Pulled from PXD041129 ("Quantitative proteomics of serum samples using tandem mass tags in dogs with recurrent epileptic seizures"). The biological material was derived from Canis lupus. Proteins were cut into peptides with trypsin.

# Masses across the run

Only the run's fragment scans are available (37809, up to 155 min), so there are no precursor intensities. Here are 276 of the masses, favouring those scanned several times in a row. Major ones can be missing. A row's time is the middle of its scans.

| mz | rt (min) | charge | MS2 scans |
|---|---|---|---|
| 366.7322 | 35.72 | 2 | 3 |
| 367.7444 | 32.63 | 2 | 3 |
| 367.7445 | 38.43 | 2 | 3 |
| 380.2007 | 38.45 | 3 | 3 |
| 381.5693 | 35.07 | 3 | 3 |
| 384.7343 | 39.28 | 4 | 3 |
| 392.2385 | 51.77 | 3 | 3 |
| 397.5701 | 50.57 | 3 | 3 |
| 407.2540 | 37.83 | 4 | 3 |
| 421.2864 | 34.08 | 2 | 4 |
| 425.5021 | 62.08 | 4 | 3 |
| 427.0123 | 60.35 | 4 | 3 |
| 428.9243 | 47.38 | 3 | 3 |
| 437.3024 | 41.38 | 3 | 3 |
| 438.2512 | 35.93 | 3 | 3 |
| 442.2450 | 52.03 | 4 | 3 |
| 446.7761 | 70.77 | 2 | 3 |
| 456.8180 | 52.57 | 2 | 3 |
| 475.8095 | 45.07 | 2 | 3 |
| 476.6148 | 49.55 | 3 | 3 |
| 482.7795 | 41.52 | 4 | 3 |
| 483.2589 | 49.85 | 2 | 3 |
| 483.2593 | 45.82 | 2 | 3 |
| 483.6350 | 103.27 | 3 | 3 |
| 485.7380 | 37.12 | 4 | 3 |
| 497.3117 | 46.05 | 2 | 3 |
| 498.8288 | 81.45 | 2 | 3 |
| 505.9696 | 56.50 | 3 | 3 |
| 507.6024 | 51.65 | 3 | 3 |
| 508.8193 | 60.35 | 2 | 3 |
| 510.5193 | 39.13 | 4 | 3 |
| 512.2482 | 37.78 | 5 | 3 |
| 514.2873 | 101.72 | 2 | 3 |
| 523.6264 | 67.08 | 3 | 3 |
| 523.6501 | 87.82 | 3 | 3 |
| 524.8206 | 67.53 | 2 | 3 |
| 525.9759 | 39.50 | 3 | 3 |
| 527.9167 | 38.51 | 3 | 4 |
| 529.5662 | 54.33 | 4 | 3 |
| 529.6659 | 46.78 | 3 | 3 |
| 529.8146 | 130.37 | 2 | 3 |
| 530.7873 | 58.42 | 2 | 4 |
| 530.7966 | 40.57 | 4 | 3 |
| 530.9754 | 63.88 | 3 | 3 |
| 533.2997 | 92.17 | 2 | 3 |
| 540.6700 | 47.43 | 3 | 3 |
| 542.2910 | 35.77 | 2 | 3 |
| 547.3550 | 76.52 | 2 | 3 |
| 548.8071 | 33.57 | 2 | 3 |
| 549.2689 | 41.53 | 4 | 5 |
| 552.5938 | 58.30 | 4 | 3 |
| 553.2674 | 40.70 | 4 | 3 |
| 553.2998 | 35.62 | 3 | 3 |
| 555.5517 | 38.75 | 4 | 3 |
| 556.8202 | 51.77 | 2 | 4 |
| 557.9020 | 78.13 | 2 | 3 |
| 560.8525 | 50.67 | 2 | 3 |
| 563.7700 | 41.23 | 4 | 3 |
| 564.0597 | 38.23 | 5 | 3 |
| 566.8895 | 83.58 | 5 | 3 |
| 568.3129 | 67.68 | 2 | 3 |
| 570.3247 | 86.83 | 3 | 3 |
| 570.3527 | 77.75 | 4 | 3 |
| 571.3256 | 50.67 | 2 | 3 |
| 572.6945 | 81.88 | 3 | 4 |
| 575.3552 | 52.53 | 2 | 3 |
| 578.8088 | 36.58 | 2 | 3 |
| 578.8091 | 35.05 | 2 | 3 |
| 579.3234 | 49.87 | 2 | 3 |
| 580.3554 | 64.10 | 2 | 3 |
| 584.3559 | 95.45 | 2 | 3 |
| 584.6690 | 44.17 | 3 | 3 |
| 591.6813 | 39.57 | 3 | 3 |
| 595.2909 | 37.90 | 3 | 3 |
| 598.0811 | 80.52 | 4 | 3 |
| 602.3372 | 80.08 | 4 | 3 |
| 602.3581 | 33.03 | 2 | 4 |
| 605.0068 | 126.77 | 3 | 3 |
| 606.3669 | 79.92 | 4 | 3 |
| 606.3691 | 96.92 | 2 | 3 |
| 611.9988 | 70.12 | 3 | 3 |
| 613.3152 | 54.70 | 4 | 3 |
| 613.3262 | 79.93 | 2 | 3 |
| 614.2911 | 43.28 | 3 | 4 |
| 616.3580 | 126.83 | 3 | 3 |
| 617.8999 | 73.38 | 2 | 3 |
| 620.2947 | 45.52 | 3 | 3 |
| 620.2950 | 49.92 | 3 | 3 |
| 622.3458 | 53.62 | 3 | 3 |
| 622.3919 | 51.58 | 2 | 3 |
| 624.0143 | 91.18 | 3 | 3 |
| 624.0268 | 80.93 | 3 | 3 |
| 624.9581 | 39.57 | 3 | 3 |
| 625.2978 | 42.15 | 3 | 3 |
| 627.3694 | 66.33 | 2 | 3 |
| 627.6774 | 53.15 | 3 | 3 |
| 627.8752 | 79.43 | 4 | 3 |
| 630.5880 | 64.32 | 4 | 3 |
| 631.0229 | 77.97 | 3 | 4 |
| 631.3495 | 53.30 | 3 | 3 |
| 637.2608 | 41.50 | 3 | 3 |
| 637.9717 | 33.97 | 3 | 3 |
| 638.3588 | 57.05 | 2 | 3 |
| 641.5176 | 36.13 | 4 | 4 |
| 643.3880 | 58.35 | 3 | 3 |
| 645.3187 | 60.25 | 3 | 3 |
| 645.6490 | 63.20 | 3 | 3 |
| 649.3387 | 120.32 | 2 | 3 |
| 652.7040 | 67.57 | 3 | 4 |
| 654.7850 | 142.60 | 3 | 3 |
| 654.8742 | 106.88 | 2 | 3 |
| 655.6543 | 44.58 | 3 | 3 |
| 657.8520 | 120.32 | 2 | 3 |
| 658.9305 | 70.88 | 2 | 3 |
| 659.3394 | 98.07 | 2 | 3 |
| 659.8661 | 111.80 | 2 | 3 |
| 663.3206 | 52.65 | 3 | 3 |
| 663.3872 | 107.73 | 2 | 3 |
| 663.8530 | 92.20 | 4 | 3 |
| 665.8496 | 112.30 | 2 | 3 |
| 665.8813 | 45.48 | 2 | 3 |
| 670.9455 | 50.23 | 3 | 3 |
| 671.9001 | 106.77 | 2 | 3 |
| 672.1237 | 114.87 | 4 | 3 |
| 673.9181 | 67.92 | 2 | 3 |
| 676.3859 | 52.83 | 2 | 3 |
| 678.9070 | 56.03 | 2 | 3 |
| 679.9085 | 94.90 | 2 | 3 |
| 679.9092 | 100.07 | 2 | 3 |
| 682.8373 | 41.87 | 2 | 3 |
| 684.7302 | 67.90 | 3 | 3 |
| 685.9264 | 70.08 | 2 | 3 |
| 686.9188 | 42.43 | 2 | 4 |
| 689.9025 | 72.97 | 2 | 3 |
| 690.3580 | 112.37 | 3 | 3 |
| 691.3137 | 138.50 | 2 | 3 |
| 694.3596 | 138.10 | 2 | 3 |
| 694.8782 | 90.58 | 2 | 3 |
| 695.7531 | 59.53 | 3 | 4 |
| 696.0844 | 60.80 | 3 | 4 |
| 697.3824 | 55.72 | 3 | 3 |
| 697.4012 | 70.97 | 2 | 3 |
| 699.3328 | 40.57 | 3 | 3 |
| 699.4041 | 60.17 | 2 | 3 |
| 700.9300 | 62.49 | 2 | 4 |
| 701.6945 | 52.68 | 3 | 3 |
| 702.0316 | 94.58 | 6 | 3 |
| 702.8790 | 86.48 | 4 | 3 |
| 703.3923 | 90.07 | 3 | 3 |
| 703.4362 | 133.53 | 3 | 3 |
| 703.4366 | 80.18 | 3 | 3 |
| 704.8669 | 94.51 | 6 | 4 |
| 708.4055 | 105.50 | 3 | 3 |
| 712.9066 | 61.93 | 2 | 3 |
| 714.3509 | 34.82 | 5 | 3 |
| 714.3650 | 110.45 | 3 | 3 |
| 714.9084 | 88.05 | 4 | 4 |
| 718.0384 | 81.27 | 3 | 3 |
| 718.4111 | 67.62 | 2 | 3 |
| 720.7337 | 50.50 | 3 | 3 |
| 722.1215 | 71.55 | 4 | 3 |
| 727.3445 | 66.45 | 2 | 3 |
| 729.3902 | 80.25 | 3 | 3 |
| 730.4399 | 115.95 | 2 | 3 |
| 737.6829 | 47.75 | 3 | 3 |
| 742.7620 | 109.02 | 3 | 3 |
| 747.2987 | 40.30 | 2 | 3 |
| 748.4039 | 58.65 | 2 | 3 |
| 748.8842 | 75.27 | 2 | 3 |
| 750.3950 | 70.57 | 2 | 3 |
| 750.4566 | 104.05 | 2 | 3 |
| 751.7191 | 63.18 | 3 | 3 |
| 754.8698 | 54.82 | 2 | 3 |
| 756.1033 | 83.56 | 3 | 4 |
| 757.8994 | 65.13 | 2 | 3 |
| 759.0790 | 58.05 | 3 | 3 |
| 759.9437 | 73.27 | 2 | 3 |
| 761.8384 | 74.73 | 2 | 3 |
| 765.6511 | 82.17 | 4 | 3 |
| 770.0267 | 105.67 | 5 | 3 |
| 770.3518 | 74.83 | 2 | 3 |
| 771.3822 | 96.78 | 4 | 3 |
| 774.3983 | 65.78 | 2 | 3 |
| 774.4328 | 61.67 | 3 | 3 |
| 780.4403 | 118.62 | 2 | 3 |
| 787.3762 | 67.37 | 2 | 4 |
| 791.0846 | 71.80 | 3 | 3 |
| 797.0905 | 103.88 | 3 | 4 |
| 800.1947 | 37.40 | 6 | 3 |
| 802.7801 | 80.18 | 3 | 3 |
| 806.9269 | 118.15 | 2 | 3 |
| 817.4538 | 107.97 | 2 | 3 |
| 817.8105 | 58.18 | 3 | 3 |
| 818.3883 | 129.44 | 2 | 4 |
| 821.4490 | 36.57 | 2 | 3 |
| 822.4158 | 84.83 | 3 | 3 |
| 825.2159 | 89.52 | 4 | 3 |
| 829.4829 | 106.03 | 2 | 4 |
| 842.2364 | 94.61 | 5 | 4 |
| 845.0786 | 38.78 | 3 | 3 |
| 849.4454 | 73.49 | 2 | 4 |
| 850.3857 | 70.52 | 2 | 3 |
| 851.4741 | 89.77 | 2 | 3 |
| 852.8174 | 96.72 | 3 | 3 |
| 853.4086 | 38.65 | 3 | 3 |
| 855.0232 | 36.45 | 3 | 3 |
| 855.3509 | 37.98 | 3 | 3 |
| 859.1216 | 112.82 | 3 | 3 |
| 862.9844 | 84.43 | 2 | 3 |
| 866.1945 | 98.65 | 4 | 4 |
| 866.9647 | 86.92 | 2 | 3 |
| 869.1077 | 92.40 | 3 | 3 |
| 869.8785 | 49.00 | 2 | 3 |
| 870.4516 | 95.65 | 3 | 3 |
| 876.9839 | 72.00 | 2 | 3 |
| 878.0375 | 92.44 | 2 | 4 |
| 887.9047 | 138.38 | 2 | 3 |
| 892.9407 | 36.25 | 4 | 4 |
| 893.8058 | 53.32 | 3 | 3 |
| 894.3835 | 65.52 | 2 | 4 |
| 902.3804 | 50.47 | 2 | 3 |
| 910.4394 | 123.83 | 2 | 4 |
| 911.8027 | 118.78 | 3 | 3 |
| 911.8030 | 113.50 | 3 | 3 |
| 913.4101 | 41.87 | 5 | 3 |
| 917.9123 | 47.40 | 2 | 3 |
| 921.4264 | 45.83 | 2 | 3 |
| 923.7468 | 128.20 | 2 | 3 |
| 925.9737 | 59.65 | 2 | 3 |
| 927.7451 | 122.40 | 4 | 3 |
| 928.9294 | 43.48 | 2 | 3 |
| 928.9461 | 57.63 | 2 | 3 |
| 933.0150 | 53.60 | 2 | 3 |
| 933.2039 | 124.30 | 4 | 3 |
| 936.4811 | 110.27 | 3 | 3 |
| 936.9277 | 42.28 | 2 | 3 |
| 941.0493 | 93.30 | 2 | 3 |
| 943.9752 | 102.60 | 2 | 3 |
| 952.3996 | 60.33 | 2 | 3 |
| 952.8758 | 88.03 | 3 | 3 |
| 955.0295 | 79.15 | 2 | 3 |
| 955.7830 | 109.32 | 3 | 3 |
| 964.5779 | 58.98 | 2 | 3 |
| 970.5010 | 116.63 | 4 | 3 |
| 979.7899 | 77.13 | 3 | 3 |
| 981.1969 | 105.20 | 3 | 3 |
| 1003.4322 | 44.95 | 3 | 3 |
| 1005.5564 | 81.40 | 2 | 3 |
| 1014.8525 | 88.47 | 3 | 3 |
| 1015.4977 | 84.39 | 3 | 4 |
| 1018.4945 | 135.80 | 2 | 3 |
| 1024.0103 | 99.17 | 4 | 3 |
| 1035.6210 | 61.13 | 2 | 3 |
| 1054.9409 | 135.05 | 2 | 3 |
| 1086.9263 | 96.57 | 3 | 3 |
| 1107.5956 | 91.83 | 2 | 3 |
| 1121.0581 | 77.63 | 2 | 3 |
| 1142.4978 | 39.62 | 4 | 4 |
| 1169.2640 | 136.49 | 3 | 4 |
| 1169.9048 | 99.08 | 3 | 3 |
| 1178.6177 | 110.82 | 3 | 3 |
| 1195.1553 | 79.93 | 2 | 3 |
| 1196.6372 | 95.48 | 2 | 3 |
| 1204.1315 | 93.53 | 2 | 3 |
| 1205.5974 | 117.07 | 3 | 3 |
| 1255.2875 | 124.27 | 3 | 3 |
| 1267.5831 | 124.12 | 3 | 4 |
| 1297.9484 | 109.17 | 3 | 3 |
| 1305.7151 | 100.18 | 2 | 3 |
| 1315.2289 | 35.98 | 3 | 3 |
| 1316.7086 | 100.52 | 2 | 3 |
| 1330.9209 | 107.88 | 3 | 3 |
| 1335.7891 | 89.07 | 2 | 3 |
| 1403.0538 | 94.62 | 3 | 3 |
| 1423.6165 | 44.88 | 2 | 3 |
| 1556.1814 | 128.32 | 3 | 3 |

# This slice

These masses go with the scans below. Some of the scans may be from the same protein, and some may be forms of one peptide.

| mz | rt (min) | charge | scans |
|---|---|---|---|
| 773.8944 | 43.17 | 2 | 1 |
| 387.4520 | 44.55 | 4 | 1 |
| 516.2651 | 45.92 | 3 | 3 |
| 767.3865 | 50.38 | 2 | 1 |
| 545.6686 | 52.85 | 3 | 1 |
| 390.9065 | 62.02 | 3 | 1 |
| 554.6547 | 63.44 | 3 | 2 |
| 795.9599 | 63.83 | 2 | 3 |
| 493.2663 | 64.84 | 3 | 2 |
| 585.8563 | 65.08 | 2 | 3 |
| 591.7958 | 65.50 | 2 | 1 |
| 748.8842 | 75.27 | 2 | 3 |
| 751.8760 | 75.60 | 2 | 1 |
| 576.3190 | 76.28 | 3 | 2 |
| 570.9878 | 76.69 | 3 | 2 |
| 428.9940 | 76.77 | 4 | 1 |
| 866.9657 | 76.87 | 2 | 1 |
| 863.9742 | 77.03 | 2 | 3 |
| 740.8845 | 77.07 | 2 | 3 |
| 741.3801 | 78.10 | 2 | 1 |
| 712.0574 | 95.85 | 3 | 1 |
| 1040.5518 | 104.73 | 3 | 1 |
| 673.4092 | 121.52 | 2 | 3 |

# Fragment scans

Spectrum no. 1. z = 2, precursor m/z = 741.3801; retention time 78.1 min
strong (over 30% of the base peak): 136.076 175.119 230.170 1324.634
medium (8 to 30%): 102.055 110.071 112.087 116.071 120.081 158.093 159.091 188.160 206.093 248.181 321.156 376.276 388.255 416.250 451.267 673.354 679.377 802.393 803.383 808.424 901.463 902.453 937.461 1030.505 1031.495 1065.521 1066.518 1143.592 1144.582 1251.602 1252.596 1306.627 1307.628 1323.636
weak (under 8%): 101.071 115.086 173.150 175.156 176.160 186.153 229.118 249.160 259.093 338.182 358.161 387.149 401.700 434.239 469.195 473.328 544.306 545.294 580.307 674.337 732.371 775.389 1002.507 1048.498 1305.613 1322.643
Likeliest peptide: [TMT6plex]-WQEEVELYR selected as M+1
Probability: 0.80
Runners-up: [TMT6plex]-WQ[Deamidated]EEVELYR 0.10
The extra dalton could be deamidation or an isotope peak.
Explained peaks (first sequence):
- Imm-Q, 101.071
- Imm-E, 102.055
- Imm-R-NH3, 112.087
- Imm-Y, 136.076
- y1-NH3+, 158.093
- Imm-W, 159.091
- y1+, 175.119
- EV internal, 229.118
- tag ion, 230.170
- EE internal, 259.093
- y2-NH3+, 321.156
- y2+, 338.182
- EEV internal, 358.161
- QEE internal, 387.149
- a1+, 388.255
- b1+, 416.250
- y3-NH3+, 434.239
- y3+, 451.267
- b2+, 544.306
- y4+, 580.307
- b3+, 673.354
- y5+, 679.377
- p-NH3++, 732.371
- b4+, 802.393
- y6+, 808.424
- b5+, 901.463
- y7+, 937.461
- a6+, 1002.507
- b6+, 1030.505
- y8-NH3+, 1048.498
- y8+, 1065.521
- y8+ M+1, 1066.518
- b7+, 1143.592

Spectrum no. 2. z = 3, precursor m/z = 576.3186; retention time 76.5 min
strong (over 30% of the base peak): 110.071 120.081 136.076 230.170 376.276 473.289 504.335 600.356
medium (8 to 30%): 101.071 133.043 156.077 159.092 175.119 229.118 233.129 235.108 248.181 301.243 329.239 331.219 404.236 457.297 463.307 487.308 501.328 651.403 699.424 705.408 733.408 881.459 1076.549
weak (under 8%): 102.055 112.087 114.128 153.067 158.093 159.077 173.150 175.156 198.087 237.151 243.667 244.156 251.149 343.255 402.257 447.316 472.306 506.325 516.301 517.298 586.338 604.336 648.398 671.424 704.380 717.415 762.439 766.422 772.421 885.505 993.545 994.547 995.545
Likeliest peptide: [TMT6plex]-VQP[Oxidation]YLDDFQK[TMT6plex]
Probability: 0.70
Explained peaks:
- Imm-Q, 101.071
- Imm-F, 120.081
- Imm-Y, 136.076
- LD internal, 229.118
- tag ion, 230.170
- y2-NH3++, 244.156
- a1+, 301.243
- b1+, 329.239
- y1+, 376.276
- b2+, 457.297
- y2-NH3+, 487.308
- y2+, 504.335
- y3+, 651.403
- b4+, 733.408
- y4+, 766.422
- y5+, 881.459
- y6+, 994.547
- y6+ M+1, 995.545
- b7+, 1076.549

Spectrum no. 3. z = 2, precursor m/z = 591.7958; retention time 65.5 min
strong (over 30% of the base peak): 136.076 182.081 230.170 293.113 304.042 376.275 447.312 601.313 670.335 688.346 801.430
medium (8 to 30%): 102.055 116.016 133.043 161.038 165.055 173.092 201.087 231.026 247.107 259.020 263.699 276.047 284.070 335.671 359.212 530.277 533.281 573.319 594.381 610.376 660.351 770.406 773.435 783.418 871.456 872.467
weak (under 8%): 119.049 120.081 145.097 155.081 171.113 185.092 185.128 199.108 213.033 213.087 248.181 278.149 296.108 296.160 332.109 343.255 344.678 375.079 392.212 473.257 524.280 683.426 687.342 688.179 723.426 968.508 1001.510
Likeliest peptide: [TMT6plex]-EGGGASLAEY
Probability: 0.99
Explained peaks:
- Imm-E, 102.055
- Imm-Y, 136.076
- AE-CO internal, 173.092
- y1+, 182.081
- LA internal, 185.128
- AE internal, 201.087
- tag ion, 230.170
- y2-H2O+, 293.113
- b1+, 359.212
- b3+, 473.257
- b4+, 530.277
- a5+, 573.319
- b5+, 601.313
- a6+, 660.351
- b6-H2O+, 670.335
- b6+, 688.346
- a7+, 773.435
- b7-H2O+, 783.418
- b7+, 801.430
- b8+, 872.467
- b9+, 1001.510

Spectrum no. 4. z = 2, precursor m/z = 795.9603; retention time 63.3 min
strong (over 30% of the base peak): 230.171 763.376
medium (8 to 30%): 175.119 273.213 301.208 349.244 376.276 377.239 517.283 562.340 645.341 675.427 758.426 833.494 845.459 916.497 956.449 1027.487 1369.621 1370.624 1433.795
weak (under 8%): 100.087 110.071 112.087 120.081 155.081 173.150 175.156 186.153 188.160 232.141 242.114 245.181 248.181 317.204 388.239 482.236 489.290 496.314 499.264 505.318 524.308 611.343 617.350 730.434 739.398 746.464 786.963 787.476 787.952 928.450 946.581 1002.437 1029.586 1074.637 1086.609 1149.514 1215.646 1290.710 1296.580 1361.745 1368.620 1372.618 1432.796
Likeliest peptide: [TMT6plex]-ASEQLSALGEK[TMT6plex]
Probability: 0.99
Explained peaks:
- tag ion, 230.171
- a1+, 273.213
- b1+, 301.208
- y1+, 376.276
- b2+, 388.239
- a3+, 489.290
- y2+, 505.318
- b3+, 517.283
- y3+, 562.340
- a4+, 617.350
- b4+, 645.341
- y4+, 675.427
- a5+, 730.434
- y5+, 746.464
- b5+, 758.426
- p-H2O++, 786.963
- y6+, 833.494
- b6+, 845.459
- b7+, 916.497
- y7+, 946.581
- b8+, 1029.586
- y8+, 1074.637
- b9+, 1086.609
- b10+, 1215.646
- y10+, 1290.710
Probable second peptide in the scan: [TMT6plex]-FFSQGC[Carbamidomethyl]APGSM[Oxidation]R (2+), giving y1+ 175.119, b2+ 524.308, b3+ 611.343, b4+ 739.398, b6+ 956.449, b7+ 1027.487

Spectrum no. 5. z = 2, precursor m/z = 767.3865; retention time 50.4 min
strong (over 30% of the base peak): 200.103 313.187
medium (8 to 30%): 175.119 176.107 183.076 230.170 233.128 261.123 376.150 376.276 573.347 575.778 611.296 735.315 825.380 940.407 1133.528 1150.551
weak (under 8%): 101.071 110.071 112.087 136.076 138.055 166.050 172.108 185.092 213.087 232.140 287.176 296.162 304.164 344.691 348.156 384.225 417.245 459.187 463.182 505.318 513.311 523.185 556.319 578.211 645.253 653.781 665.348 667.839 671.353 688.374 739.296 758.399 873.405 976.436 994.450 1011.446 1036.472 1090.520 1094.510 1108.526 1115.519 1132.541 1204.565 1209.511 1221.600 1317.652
Likeliest peptide: AQLAPYSDDLRER
Probability: 0.99
Explained peaks:
- Imm-Q, 101.071
- Imm-R-NH3, 112.087
- Imm-Y, 136.076
- a2+, 172.108
- y1+, 175.119
- b2-NH3+, 183.076
- b2+, 200.103
- PY-CO internal, 233.128
- PY internal, 261.123
- b3-NH3+, 296.162
- y2+, 304.164
- b3+, 313.187
- PYS internal, 348.156
- b4+, 384.225
- PYSD internal, 463.182
- y4-NH3+, 556.319
- y4+, 573.347
- y9++, 575.778
- PYSDD internal, 578.211
- y10++, 611.296
- y11++, 667.839
- y5-NH3+, 671.353
- y5+, 688.374
- y7-NH3+, 873.405
- y8-NH3+, 1036.472
- y9-H2O+, 1132.541
- y9-NH3+, 1133.528
- y9+, 1150.551
- y10-NH3+, 1204.565
- y11-NH3+, 1317.652

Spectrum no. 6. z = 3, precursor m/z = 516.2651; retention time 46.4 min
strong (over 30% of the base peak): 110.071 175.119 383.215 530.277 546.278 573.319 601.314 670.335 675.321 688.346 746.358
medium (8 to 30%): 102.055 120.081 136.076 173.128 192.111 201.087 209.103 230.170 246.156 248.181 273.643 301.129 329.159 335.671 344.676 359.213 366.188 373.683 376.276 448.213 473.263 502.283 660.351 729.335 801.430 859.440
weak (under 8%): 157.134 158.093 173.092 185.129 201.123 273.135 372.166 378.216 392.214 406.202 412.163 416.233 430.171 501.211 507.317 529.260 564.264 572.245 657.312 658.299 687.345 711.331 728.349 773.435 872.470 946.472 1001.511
Compared with scan 3, this peptide measures about 364.20 Da heavier. Shared peaks include that scan's b1+, b4+, b5+, b6+, b7+, b8+ and b9+. Moved by the same mass: that scan's y1+ to 546.278 (y4+ here).
Likeliest peptide: [TMT6plex]-EGGGASLAEYHAR
Probability: 0.99
Explained peaks:
- Imm-E, 102.055
- Imm-H, 110.071
- Imm-Y, 136.076
- LA-CO internal, 157.134
- y1-NH3+, 158.093
- AE-CO internal, 173.092
- SL-CO internal, 173.128
- y1+, 175.119
- LA internal, 185.129
- y3++, 192.111
- AE internal, 201.087
- SL internal, 201.123
- HA internal, 209.103
- tag ion, 230.170
- y2+, 246.156
- YH-CO internal, 273.135
- y4++, 273.643
- YH internal, 301.129
- y5-H2O++, 329.159
- b1+, 359.213
- y3-NH3+, 366.188
- YHA internal, 372.166
- y6++, 373.683
- y3+, 383.215
- EYH-H2O internal, 412.163
- b2+, 416.233
- EYH internal, 430.171
- AEYH internal, 501.211
- a4+, 502.283
- b4+, 530.277
- y4+, 546.278
- a5+, 573.319
- b5+, 601.314
- y5-H2O+, 657.312
- y5-NH3+, 658.299
- a6+, 660.351
- b6-H2O+, 670.335
- y5+, 675.321
- b6+, 688.346
- y6-H2O+, 728.349
- y6-NH3+, 729.335
- y6+, 746.358
- a7+, 773.435
- b7+, 801.430
- y7+, 859.440
- b8+, 872.470
- y8+, 946.472
- b9+, 1001.511

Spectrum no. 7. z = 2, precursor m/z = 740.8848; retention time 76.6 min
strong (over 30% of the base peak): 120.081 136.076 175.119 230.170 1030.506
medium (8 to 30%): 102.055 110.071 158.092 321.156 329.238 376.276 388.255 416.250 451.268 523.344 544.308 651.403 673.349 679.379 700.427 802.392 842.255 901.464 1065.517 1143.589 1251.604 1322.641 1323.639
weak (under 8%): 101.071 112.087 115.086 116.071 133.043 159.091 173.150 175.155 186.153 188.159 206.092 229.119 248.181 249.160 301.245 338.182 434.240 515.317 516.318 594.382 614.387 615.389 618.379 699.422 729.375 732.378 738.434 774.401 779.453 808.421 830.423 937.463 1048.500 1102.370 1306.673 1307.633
Likeliest peptide: [TMT6plex]-WQEEVELYR
Probability: 0.99
Explained peaks:
- Imm-Q, 101.071
- Imm-E, 102.055
- Imm-R-NH3, 112.087
- Imm-Y, 136.076
- y1-NH3+, 158.092
- Imm-W, 159.091
- y1+, 175.119
- EV internal, 229.119
- tag ion, 230.170
- y2-NH3+, 321.156
- y2+, 338.182
- a1+, 388.255
- b1+, 416.250
- y3-NH3+, 434.240
- y3+, 451.268
- a2+, 516.318
- b2+, 544.308
- b3+, 673.349
- y5+, 679.379
- p-NH3++, 732.378
- a4+, 774.401
- b4+, 802.392
- y6+, 808.421
- b5+, 901.464
- y7+, 937.463
- b6+, 1030.506
- y8-NH3+, 1048.500
- y8+, 1065.517
- b7+, 1143.589

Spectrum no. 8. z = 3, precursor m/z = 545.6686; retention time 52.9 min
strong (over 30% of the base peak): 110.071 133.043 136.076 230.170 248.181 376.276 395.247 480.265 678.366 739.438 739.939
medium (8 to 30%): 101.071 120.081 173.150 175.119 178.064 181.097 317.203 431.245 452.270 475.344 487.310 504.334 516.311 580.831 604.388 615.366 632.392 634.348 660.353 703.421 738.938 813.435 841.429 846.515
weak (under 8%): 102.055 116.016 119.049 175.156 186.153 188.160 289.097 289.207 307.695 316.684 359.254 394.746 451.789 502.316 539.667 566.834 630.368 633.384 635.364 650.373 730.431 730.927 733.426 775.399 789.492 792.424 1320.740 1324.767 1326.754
Likeliest peptide: [TMT6plex]-SK[TMT6plex]DLEEVK[TMT6plex]
Probability: 0.99
Explained peaks:
- Imm-E, 102.055
- tag ion, 230.170
- a1+, 289.207
- b1+, 317.203
- y1-NH3+, 359.254
- y1+, 376.276
- b3++, 395.247
- b4++, 451.789
- y2+, 475.344
- b5++, 516.311
- p-H2O+++, 539.667
- b6++, 580.831
- y3+, 604.388
- b7++, 630.368
- y4+, 733.426
- b3+, 789.492
- y5+, 846.515

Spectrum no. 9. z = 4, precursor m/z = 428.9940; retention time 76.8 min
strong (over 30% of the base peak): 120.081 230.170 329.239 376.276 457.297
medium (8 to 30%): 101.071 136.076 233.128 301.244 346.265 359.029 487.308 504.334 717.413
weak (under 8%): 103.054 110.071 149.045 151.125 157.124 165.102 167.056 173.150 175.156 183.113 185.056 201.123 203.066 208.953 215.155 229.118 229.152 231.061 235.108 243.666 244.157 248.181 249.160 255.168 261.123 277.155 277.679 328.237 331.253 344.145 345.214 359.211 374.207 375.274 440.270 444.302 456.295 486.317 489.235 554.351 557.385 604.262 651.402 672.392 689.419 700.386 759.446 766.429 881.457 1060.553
Likeliest peptide: [TMT6plex]-VQPYLDDFQK[TMT6plex] selected as M+2
Probability: 0.99
Explained peaks:
- Imm-Q, 101.071
- Imm-F, 120.081
- Imm-Y, 136.076
- LD-CO internal, 201.123
- DD-CO internal, 203.066
- LD internal, 229.118
- tag ion, 230.170
- DD internal, 231.061
- PY-CO internal, 233.128
- y2-NH3++, 244.157
- YL-CO internal, 249.160
- PY internal, 261.123
- YL internal, 277.155
- a1+, 301.244
- b1+, 329.239
- LDD internal, 344.145
- PYL internal, 374.207
- y1+, 376.276
- b2-NH3+, 440.270
- b2+, 457.297
- y2-NH3+, 487.308
- PYLD internal, 489.235
- y2+, 504.334
- b3+, 554.351
- PYLDD internal, 604.262
- y3+, 651.402
- a4+, 689.419
- b4-NH3+, 700.386
- b4+, 717.413
- y4+, 766.429
- y5+, 881.457
- b7+, 1060.553

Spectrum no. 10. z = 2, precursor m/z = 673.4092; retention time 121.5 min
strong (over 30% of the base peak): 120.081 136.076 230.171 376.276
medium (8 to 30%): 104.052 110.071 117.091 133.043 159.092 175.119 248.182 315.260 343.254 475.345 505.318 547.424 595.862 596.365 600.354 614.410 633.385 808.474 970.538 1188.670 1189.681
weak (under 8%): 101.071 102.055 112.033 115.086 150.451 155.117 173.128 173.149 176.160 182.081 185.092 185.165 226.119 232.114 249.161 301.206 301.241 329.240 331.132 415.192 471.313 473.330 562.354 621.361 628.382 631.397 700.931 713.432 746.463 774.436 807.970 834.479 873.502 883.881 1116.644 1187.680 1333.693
Likeliest peptide: [TMT6plex]-LQELQEK[TMT6plex]
Probability: 0.99
Explained peaks:
- Imm-Q, 101.071
- Imm-E, 102.055
- tag ion, 230.171
- a1+, 315.260
- b1+, 343.254
- y1+, 376.276
- b2+, 471.313
- y2+, 505.318
- b3+, 600.354
- y3+, 633.385
- b4+, 713.432
- y4+, 746.463
- b6+, 970.538

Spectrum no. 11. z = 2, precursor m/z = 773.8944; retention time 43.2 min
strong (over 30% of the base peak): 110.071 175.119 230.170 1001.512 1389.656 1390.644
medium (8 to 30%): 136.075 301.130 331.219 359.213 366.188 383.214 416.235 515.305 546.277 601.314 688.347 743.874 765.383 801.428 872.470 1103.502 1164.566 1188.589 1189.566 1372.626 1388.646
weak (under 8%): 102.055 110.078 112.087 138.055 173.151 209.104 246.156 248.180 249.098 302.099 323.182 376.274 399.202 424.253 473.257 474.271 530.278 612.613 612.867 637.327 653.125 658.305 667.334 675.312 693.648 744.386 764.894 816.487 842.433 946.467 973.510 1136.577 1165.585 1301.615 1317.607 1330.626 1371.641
Same neutral mass as scan 6, at another charge, but 3 min earlier. Shared peaks include that scan's b8+, b9+, y1+, y2+, y3+, y4+, y5+ and y8+.
Likeliest peptide: [TMT6plex]-EGGGASLAEYHAR
Probability: 0.99
Explained peaks:
- Imm-E, 102.055
- Imm-H, 110.071
- Imm-R-NH3, 112.087
- Imm-Y, 136.075
- y1+, 175.119
- HA internal, 209.104
- tag ion, 230.170
- y2+, 246.156
- YH internal, 301.130
- a1+, 331.219
- b1+, 359.213
- y3-NH3+, 366.188
- y3+, 383.214
- b2+, 416.235
- b3+, 473.257
- b4+, 530.278
- y4+, 546.277
- b5+, 601.314
- y5-NH3+, 658.305
- y5+, 675.312
- b6+, 688.347
- p-H2O++, 764.894
- p-NH3++, 765.383
- b7+, 801.428
- b8+, 872.470
- y8+, 946.467
- a9+, 973.510
- b9+, 1001.512
- a10+, 1136.577
- b10+, 1164.566
- y12+, 1188.589
- b11+, 1301.615

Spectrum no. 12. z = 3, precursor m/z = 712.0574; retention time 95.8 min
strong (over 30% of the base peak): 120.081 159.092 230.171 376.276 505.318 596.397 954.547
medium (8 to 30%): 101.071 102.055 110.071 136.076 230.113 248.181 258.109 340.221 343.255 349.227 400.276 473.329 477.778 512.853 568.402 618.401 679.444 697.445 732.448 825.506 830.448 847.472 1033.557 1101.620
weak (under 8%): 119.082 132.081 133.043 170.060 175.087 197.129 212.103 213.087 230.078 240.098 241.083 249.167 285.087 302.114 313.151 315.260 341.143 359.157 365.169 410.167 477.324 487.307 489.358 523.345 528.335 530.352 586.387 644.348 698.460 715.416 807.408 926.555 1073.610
Likeliest peptide: [TMT6plex]-IGPVTQEFWDNLEK[TMT6plex]
Probability: 0.50
Runners-up: [TMT6plex]-LGPVTQEFWDNLEK[TMT6plex] 0.50
These differ only by I and L, which have the same mass.
Explained peaks (first sequence):
- Imm-Q, 101.071
- Imm-E, 102.055
- Imm-F, 120.081
- Imm-W, 159.092
- PV internal, 197.129
- TQ-H2O internal, 212.103
- DN internal, 230.078
- TQ internal, 230.113
- tag ion, 230.171
- QE-H2O internal, 240.098
- QE internal, 258.109
- WD internal, 302.114
- a1+, 315.260
- TQE-H2O internal, 341.143
- b1+, 343.255
- TQE internal, 359.157
- y1+, 376.276
- b2+, 400.276
- y2-H2O+, 487.307
- y2+, 505.318
- a4+, 568.402
- b4+, 596.397
- y3+, 618.401
- b5+, 697.445
- y4-NH3+, 715.416
- y4+, 732.448
- b6+, 825.506
- y5-NH3+, 830.448
- y5+, 847.472
- a7+, 926.555
- b7+, 954.547
- y6+, 1033.557
- b8+, 1101.620

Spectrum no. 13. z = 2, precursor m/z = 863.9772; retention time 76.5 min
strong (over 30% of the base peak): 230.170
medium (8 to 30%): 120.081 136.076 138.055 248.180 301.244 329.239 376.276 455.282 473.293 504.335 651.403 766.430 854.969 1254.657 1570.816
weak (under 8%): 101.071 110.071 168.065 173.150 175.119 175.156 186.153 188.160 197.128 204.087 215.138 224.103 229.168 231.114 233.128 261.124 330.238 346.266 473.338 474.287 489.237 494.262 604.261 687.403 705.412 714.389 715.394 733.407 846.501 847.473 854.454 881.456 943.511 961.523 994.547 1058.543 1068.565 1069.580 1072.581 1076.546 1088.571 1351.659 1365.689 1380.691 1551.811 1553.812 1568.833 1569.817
Likeliest peptide: unknown

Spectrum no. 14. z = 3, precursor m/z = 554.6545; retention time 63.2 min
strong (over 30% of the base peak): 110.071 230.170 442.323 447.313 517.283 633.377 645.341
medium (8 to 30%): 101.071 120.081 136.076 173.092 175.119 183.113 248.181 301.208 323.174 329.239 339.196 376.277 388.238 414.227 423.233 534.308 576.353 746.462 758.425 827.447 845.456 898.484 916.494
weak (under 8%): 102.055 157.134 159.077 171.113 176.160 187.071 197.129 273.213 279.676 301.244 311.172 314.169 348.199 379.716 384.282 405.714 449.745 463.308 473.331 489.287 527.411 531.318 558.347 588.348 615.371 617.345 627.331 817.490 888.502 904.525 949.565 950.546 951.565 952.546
Relative to scan 4, this peptide measures about 71.04 Da heavier. Shared peaks include that scan's b1+, b2+, b3+, b4+, b5+, b6+ and b7+. Shifted by that mass: scan 4's y1+ to 447.313 (y2+ here), y2+ to 576.353 (y3+ here), y3+ to 633.377 (y4+ here), y4+ to 746.462 (y5+ here), y6+ to 904.525 (y7+ here).
Likeliest peptide: [TMT6plex]-ASEQLSALGEK[TMT6plex]A
Probability: 0.99
Explained peaks:
- Imm-Q, 101.071
- Imm-E, 102.055
- SA internal, 159.077
- LG internal, 171.113
- GE internal, 187.071
- tag ion, 230.170
- a1+, 273.213
- y3-H2O++, 279.676
- b1+, 301.208
- b2+, 388.238
- y2+, 447.313
- a3+, 489.287
- b3+, 517.283
- y3-H2O+, 558.347
- y3+, 576.353
- y4-H2O+, 615.371
- a4+, 617.345
- b4-H2O+, 627.331
- y4+, 633.377
- b4+, 645.341
- y5+, 746.462
- b5+, 758.425
- b6-H2O+, 827.447
- b6+, 845.456
- a7+, 888.502
- b7-H2O+, 898.484
- y7+, 904.525
- b7+, 916.494

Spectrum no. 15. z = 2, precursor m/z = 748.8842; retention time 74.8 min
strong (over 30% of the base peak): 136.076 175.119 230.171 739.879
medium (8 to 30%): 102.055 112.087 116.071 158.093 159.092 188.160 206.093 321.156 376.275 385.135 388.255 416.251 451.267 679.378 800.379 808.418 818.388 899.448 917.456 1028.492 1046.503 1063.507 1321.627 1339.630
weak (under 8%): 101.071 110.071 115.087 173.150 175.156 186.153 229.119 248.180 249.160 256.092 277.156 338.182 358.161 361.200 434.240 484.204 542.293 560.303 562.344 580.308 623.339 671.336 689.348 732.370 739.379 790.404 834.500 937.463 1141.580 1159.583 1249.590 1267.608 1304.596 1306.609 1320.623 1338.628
Likeliest peptide: no reliable match

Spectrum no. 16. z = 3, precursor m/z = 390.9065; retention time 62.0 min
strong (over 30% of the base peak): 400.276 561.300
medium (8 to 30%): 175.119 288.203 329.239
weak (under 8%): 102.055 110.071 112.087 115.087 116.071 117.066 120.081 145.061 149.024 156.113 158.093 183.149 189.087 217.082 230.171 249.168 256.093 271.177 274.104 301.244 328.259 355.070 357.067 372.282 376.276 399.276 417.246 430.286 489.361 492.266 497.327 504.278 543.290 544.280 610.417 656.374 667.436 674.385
Likeliest peptide: [TMT6plex]-VAPLGSELR
Probability: 0.99
Explained peaks:
- Imm-E, 102.055
- Imm-R-NH3, 112.087
- GS-CO internal, 117.066
- GS internal, 145.061
- y1-NH3+, 158.093
- y1+, 175.119
- SE-CO internal, 189.087
- SE internal, 217.082
- tag ion, 230.171
- GSE-H2O internal, 256.093
- y2-NH3+, 271.177
- GSE internal, 274.104
- y2+, 288.203
- a1+, 301.244
- b1+, 329.239
- a2+, 372.282
- b2+, 400.276
- y3+, 417.246
- b3+, 497.327
- y4+, 504.278
- y5-H2O+, 543.290
- y5+, 561.300
- b4+, 610.417
- y6-H2O+, 656.374
- b5+, 667.436
- y6+, 674.385

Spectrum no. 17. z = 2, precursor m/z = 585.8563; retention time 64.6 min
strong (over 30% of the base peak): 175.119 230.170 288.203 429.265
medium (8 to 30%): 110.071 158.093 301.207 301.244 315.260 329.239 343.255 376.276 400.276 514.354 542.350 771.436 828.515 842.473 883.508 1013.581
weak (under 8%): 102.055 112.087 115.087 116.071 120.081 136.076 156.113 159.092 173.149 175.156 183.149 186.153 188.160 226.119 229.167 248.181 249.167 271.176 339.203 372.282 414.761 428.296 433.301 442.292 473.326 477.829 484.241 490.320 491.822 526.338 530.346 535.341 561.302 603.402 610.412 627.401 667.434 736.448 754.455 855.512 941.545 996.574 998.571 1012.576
Same neutral mass as scan 16, at another charge, but 3 min later. Recurring here: scan 16's b1+, b2+, b4+, b5+, y1+, y2+ and y5+.
Likeliest peptide: [TMT6plex]-VAPLGSELR
Probability: 0.99
Explained peaks:
- Imm-E, 102.055
- Imm-R-NH3, 112.087
- y1-NH3+, 158.093
- y1+, 175.119
- tag ion, 230.170
- y2-NH3+, 271.176
- y2+, 288.203
- a1+, 301.244
- b1+, 329.239
- APLG internal, 339.203
- a2+, 372.282
- b2+, 400.276
- PLGSE internal, 484.241
- y5+, 561.302
- b4+, 610.412
- b5+, 667.434
- y7+, 771.436
- y8+, 842.473
- a7+, 855.512
- b7+, 883.508

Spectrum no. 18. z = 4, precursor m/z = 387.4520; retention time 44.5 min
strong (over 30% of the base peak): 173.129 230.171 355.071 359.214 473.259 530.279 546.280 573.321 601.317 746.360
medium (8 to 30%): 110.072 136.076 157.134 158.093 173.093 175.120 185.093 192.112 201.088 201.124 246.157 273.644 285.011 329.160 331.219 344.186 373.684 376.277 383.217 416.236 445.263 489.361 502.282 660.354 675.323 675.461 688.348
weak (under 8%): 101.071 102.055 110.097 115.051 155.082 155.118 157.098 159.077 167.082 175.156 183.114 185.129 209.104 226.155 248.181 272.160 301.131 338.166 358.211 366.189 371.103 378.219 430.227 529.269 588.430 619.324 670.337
The same neutral mass as scan 11, in a different charge state. The peaks in common include scan 11's b4+, b5+, b6+, y1+, y2+, y3+, y4+ and y5+.
Likeliest peptide: [TMT6plex]-EGGGASLAEYHAR
Probability: 0.99
Explained peaks:
- Imm-E, 102.055
- Imm-H, 110.072
- GG internal, 115.051
- Imm-Y, 136.076
- LA-CO internal, 157.134
- y1-NH3+, 158.093
- AS internal, 159.077
- AE-CO internal, 173.093
- SL-CO internal, 173.129
- y1+, 175.120
- SL-H2O internal, 183.114
- LA internal, 185.129
- y3++, 192.112
- AE internal, 201.088
- SL internal, 201.124
- HA internal, 209.104
- tag ion, 230.171
- y2+, 246.157
- ASL internal, 272.160
- y4++, 273.644
- YH internal, 301.131
- y5-H2O++, 329.160
- a1+, 331.219
- y5++, 338.166
- b1+, 359.214
- y3-NH3+, 366.189
- y6++, 373.684
- y3+, 383.217
- b2+, 416.236
- y7++, 430.227
- a3+, 445.263
- b3+, 473.259
- a4+, 502.282
- b4+, 530.279
- y4+, 546.280
- a5+, 573.321
- b5+, 601.317
- a6+, 660.354
- b6-H2O+, 670.337
- y5+, 675.323
- b6+, 688.348
- y6+, 746.360

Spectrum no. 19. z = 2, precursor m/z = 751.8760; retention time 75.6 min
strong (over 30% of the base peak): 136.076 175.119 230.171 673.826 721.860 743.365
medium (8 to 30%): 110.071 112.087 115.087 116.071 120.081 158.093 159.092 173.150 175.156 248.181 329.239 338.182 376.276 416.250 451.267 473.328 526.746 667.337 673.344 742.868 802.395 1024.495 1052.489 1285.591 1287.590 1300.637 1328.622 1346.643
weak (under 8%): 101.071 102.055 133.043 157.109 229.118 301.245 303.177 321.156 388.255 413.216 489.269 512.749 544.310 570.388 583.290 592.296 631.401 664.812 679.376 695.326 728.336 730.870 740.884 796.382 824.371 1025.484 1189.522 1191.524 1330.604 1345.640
Relative to scan 7, this peptide measures about 21.98 Da heavier. Recurring here: that scan's b1+, b2+, y1+, y2+, y3+ and y5+. Shifted by that mass: that scan's b3+ to 695.326, b4+ to 824.371, b6+ to 1052.489.
Likeliest peptide: [TMT6plex]-WQEEVELYR and a sodium ion in place of a proton (+21.982 Da), position not fixed by the fragments
Probability: 0.90
Explained peaks:
- Imm-Q, 101.071
- Imm-E, 102.055
- Imm-R-NH3, 112.087
- Imm-Y, 136.076
- y1-H2O+, 157.109
- y1-NH3+, 158.093
- Imm-W, 159.092
- y1+, 175.119
- tag ion, 230.171
- y2-NH3+, 321.156
- y2+, 338.182
- a1+, 388.255
- b1+, 416.250
- y3+, 451.267
- b2+, 544.310
- a3+, 667.337
- y5+, 679.376
- b3+, 695.326
- p-H2O++, 742.868
- p-NH3++, 743.365
- a4+, 796.382
- b4+, 824.371
- a6+, 1024.495
- b6+, 1052.489
- a8+, 1300.637
- b8+, 1328.622

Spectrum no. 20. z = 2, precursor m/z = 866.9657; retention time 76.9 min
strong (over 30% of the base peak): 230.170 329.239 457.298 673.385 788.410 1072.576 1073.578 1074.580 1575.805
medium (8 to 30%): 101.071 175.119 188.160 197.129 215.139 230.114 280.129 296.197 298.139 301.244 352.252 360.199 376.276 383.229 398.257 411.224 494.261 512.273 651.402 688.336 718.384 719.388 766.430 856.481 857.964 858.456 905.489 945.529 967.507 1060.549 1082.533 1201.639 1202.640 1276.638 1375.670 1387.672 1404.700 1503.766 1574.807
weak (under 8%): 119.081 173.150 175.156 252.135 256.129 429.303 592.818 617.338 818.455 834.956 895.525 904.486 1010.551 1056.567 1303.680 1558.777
Likeliest peptide: [TMT6plex]-VQPYLDDFQK[TMT6plex] plus a sodium ion in place of a proton (+21.982 Da), site not determined
Probability: 0.90
Explained peaks:
- Imm-Q, 101.071
- tag ion, 230.170
- a1+, 301.244
- b1+, 329.239
- y1+, 376.276
- a2+, 429.303
- b2+, 457.298
- y3+, 651.402
- y4+, 788.410
- p-H2O++, 857.964
- p-NH3++, 858.456
- b6+, 945.529
- b7+, 1082.533
- y8+, 1276.638
- y9-NH3+, 1387.672
- y9+, 1404.700

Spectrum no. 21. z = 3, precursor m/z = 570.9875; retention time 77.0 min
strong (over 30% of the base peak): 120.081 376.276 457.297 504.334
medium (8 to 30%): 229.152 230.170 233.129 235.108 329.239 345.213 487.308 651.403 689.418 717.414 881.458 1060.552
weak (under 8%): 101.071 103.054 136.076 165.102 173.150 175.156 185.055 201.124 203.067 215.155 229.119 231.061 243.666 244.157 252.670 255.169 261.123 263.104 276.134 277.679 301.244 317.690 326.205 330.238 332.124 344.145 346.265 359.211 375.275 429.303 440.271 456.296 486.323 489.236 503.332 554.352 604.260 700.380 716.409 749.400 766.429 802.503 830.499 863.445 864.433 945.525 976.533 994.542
Against scan 20, this peptide measures about 21.98 Da lighter. Shared peaks include that scan's b1+, b2+, b6+, y1+ and y3+. Shifted by that mass: scan 20's b7+ to 1060.552, y4+ to 766.429.
Likeliest peptide: [TMT6plex]-VQPYLDDFQK[TMT6plex]
Probability: 0.99
Explained peaks:
- Imm-Q, 101.071
- Imm-F, 120.081
- Imm-Y, 136.076
- LD-CO internal, 201.124
- DD-CO internal, 203.067
- LD internal, 229.119
- tag ion, 230.170
- DD internal, 231.061
- PY-CO internal, 233.129
- DF-CO internal, 235.108
- y2-NH3++, 244.157
- y2++, 252.670
- PY internal, 261.123
- DF internal, 263.104
- FQ internal, 276.134
- a1+, 301.244
- y3-NH3++, 317.690
- y3++, 326.205
- b1+, 329.239
- LDD internal, 344.145
- y1+, 376.276
- a2+, 429.303
- b2-NH3+, 440.271
- b2+, 457.297
- y2-H2O+, 486.323
- y2-NH3+, 487.308
- PYLD internal, 489.236
- y2+, 504.334
- b3+, 554.352
- PYLDD internal, 604.260
- y3+, 651.403
- a4+, 689.418
- b4-NH3+, 700.380
- b4+, 717.414
- y4-NH3+, 749.400
- y4+, 766.429
- a5+, 802.503
- b5+, 830.499
- y5-H2O+, 863.445
- y5-NH3+, 864.433
- y5+, 881.458
- b6+, 945.525
- y6-H2O+, 976.533
- y6+, 994.542
- b7+, 1060.552

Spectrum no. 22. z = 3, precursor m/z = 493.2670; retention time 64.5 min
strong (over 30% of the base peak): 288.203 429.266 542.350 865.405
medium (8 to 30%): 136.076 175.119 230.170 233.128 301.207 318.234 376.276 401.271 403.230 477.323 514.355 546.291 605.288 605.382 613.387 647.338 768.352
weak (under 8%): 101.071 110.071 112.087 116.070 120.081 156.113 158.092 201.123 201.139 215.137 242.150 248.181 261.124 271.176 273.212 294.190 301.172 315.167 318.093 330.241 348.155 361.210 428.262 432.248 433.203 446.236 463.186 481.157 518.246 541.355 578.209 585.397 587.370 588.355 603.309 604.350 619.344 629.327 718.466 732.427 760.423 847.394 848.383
Likeliest peptide: [TMT6plex]-AQLAPYSDDLR
Probability: 0.99
Explained peaks:
- Imm-Q, 101.071
- Imm-R-NH3, 112.087
- Imm-Y, 136.076
- y1-NH3+, 158.092
- y1+, 175.119
- tag ion, 230.170
- PY-CO internal, 233.128
- QL internal, 242.150
- PY internal, 261.124
- y2-NH3+, 271.176
- a1+, 273.212
- y2+, 288.203
- b1+, 301.207
- SDD internal, 318.093
- PYS internal, 348.155
- a2+, 401.271
- y3+, 403.230
- b2+, 429.266
- y7++, 433.203
- YSDD internal, 481.157
- a3+, 514.355
- b3+, 542.350
- PYSDD internal, 578.209
- y5+, 605.288
- b4+, 613.387
- y6+, 768.352
- y7-H2O+, 847.394
- y7-NH3+, 848.383
- y7+, 865.405
Probable second peptide in the scan: [TMT6plex]-MANTIIQTK[TMT6plex] (3+), giving y1+ 376.276, b2+ 432.248, y2+ 477.323, b3+ 546.291, y3+ 605.382, b4+ 647.338, y4+ 718.466, b5+ 760.423

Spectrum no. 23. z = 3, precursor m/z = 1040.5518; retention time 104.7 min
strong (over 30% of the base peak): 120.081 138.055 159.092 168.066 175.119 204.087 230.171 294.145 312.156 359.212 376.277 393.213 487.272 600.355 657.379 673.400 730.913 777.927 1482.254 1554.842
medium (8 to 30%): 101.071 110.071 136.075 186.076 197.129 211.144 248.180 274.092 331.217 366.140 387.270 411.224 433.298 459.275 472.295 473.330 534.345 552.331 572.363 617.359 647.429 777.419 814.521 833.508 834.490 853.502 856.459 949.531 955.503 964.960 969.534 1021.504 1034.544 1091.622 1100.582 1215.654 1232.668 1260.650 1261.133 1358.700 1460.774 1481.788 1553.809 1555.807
Likeliest peptide: [TMT6plex]-EQIGPVTQEFWDN[Deamidated]LEK[TMT6plex]ETEVLR
Probability: 0.90
Runners-up: [TMT6plex]-EQIGPVTQEFWDNLEK[TMT6plex]ETEVLR selected as M+1 0.05
The extra dalton could be deamidation or an isotope peak.
Explained peaks (first sequence):
- Imm-Q, 101.071
- Imm-F, 120.081
- Imm-W, 159.092
- y1+, 175.119
- tag ion, 230.171
- a1+, 331.217
- b1+, 359.212
- y3+, 387.270
- a2+, 459.275
- b2+, 487.272
- y7++, 552.331
- a3+, 572.363
- b3+, 600.355
- y5+, 617.359
- b4+, 657.379
- y9++, 673.400
- y10++, 730.913
- b6+, 853.502
- p-H2O+++, 1034.544
- y8-NH3+, 1215.654
- y19++, 1260.650
- b10+, 1358.700

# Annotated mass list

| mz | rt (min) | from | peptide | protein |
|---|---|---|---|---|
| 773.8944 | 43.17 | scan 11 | [TMT6plex]-EGGGASLAEYHAR | APOA1 |
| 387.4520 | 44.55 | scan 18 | [TMT6plex]-EGGGASLAEYHAR | APOA1 |
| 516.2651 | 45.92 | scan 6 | [TMT6plex]-EGGGASLAEYHAR | APOA1 |
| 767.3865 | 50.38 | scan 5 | AQLAPYSDDLRER | APOA1 |
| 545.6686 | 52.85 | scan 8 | [TMT6plex]-SK[TMT6plex]DLEEVK[TMT6plex] | APOA1 |
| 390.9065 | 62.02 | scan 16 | [TMT6plex]-VAPLGSELR | APOA1 |
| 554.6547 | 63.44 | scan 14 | [TMT6plex]-ASEQLSALGEK[TMT6plex]A | APOA1 |
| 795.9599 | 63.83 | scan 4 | [TMT6plex]-ASEQLSALGEK[TMT6plex] | APOA1 |
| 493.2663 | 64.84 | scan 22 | [TMT6plex]-AQLAPYSDDLR | APOA1 |
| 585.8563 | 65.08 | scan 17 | [TMT6plex]-VAPLGSELR | APOA1 |
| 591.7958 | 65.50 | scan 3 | [TMT6plex]-EGGGASLAEY | APOA1 |
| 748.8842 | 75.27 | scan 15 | no label | - |
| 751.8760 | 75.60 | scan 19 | [TMT6plex]-WQEEVELYR, carrying a sodium ion in place of a proton (+21.982 Da) at an undetermined site | APOA1 |
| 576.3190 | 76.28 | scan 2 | [TMT6plex]-VQP[Oxidation]YLDDFQK[TMT6plex] (uncertain) | APOA1, if the peptide is right |
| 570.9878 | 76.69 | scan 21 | [TMT6plex]-VQPYLDDFQK[TMT6plex] | APOA1 |
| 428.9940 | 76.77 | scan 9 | [TMT6plex]-VQPYLDDFQK[TMT6plex] selected as M+2 | APOA1 |
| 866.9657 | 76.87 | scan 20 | [TMT6plex]-VQPYLDDFQK[TMT6plex], carrying a sodium ion in place of a proton (+21.982 Da) at an undetermined site | APOA1 |
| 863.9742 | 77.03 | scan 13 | no label | - |
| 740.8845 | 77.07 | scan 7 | [TMT6plex]-WQEEVELYR | APOA1 |
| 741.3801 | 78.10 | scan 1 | [TMT6plex]-WQEEVELYR selected as M+1 (uncertain) | APOA1 |
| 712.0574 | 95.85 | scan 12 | [TMT6plex]-IGPVTQEFWDNLEK[TMT6plex] (I or L uncertain) | APOA1 |
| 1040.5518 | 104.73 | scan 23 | [TMT6plex]-EQIGPVTQEFWDN[Deamidated]LEK[TMT6plex]ETEVLR | APOA1 |
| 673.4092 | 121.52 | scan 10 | [TMT6plex]-LQELQEK[TMT6plex] | APOA1 |

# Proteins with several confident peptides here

- Scans 1, 3, 4, 5, 6, 7, 8, 9, 10, 11, 12, 14, 16, 17, 18, 19, 20, 21, 22 and 23: 13 peptides of Apolipoprotein A-I (APOA1, P02648). These scans cover residues 85-106, 110-117, 120-129, 131-139, 142-150, 157-163, 184-196 and 206-230 of its 266 residues. Scan 2 may belong here too.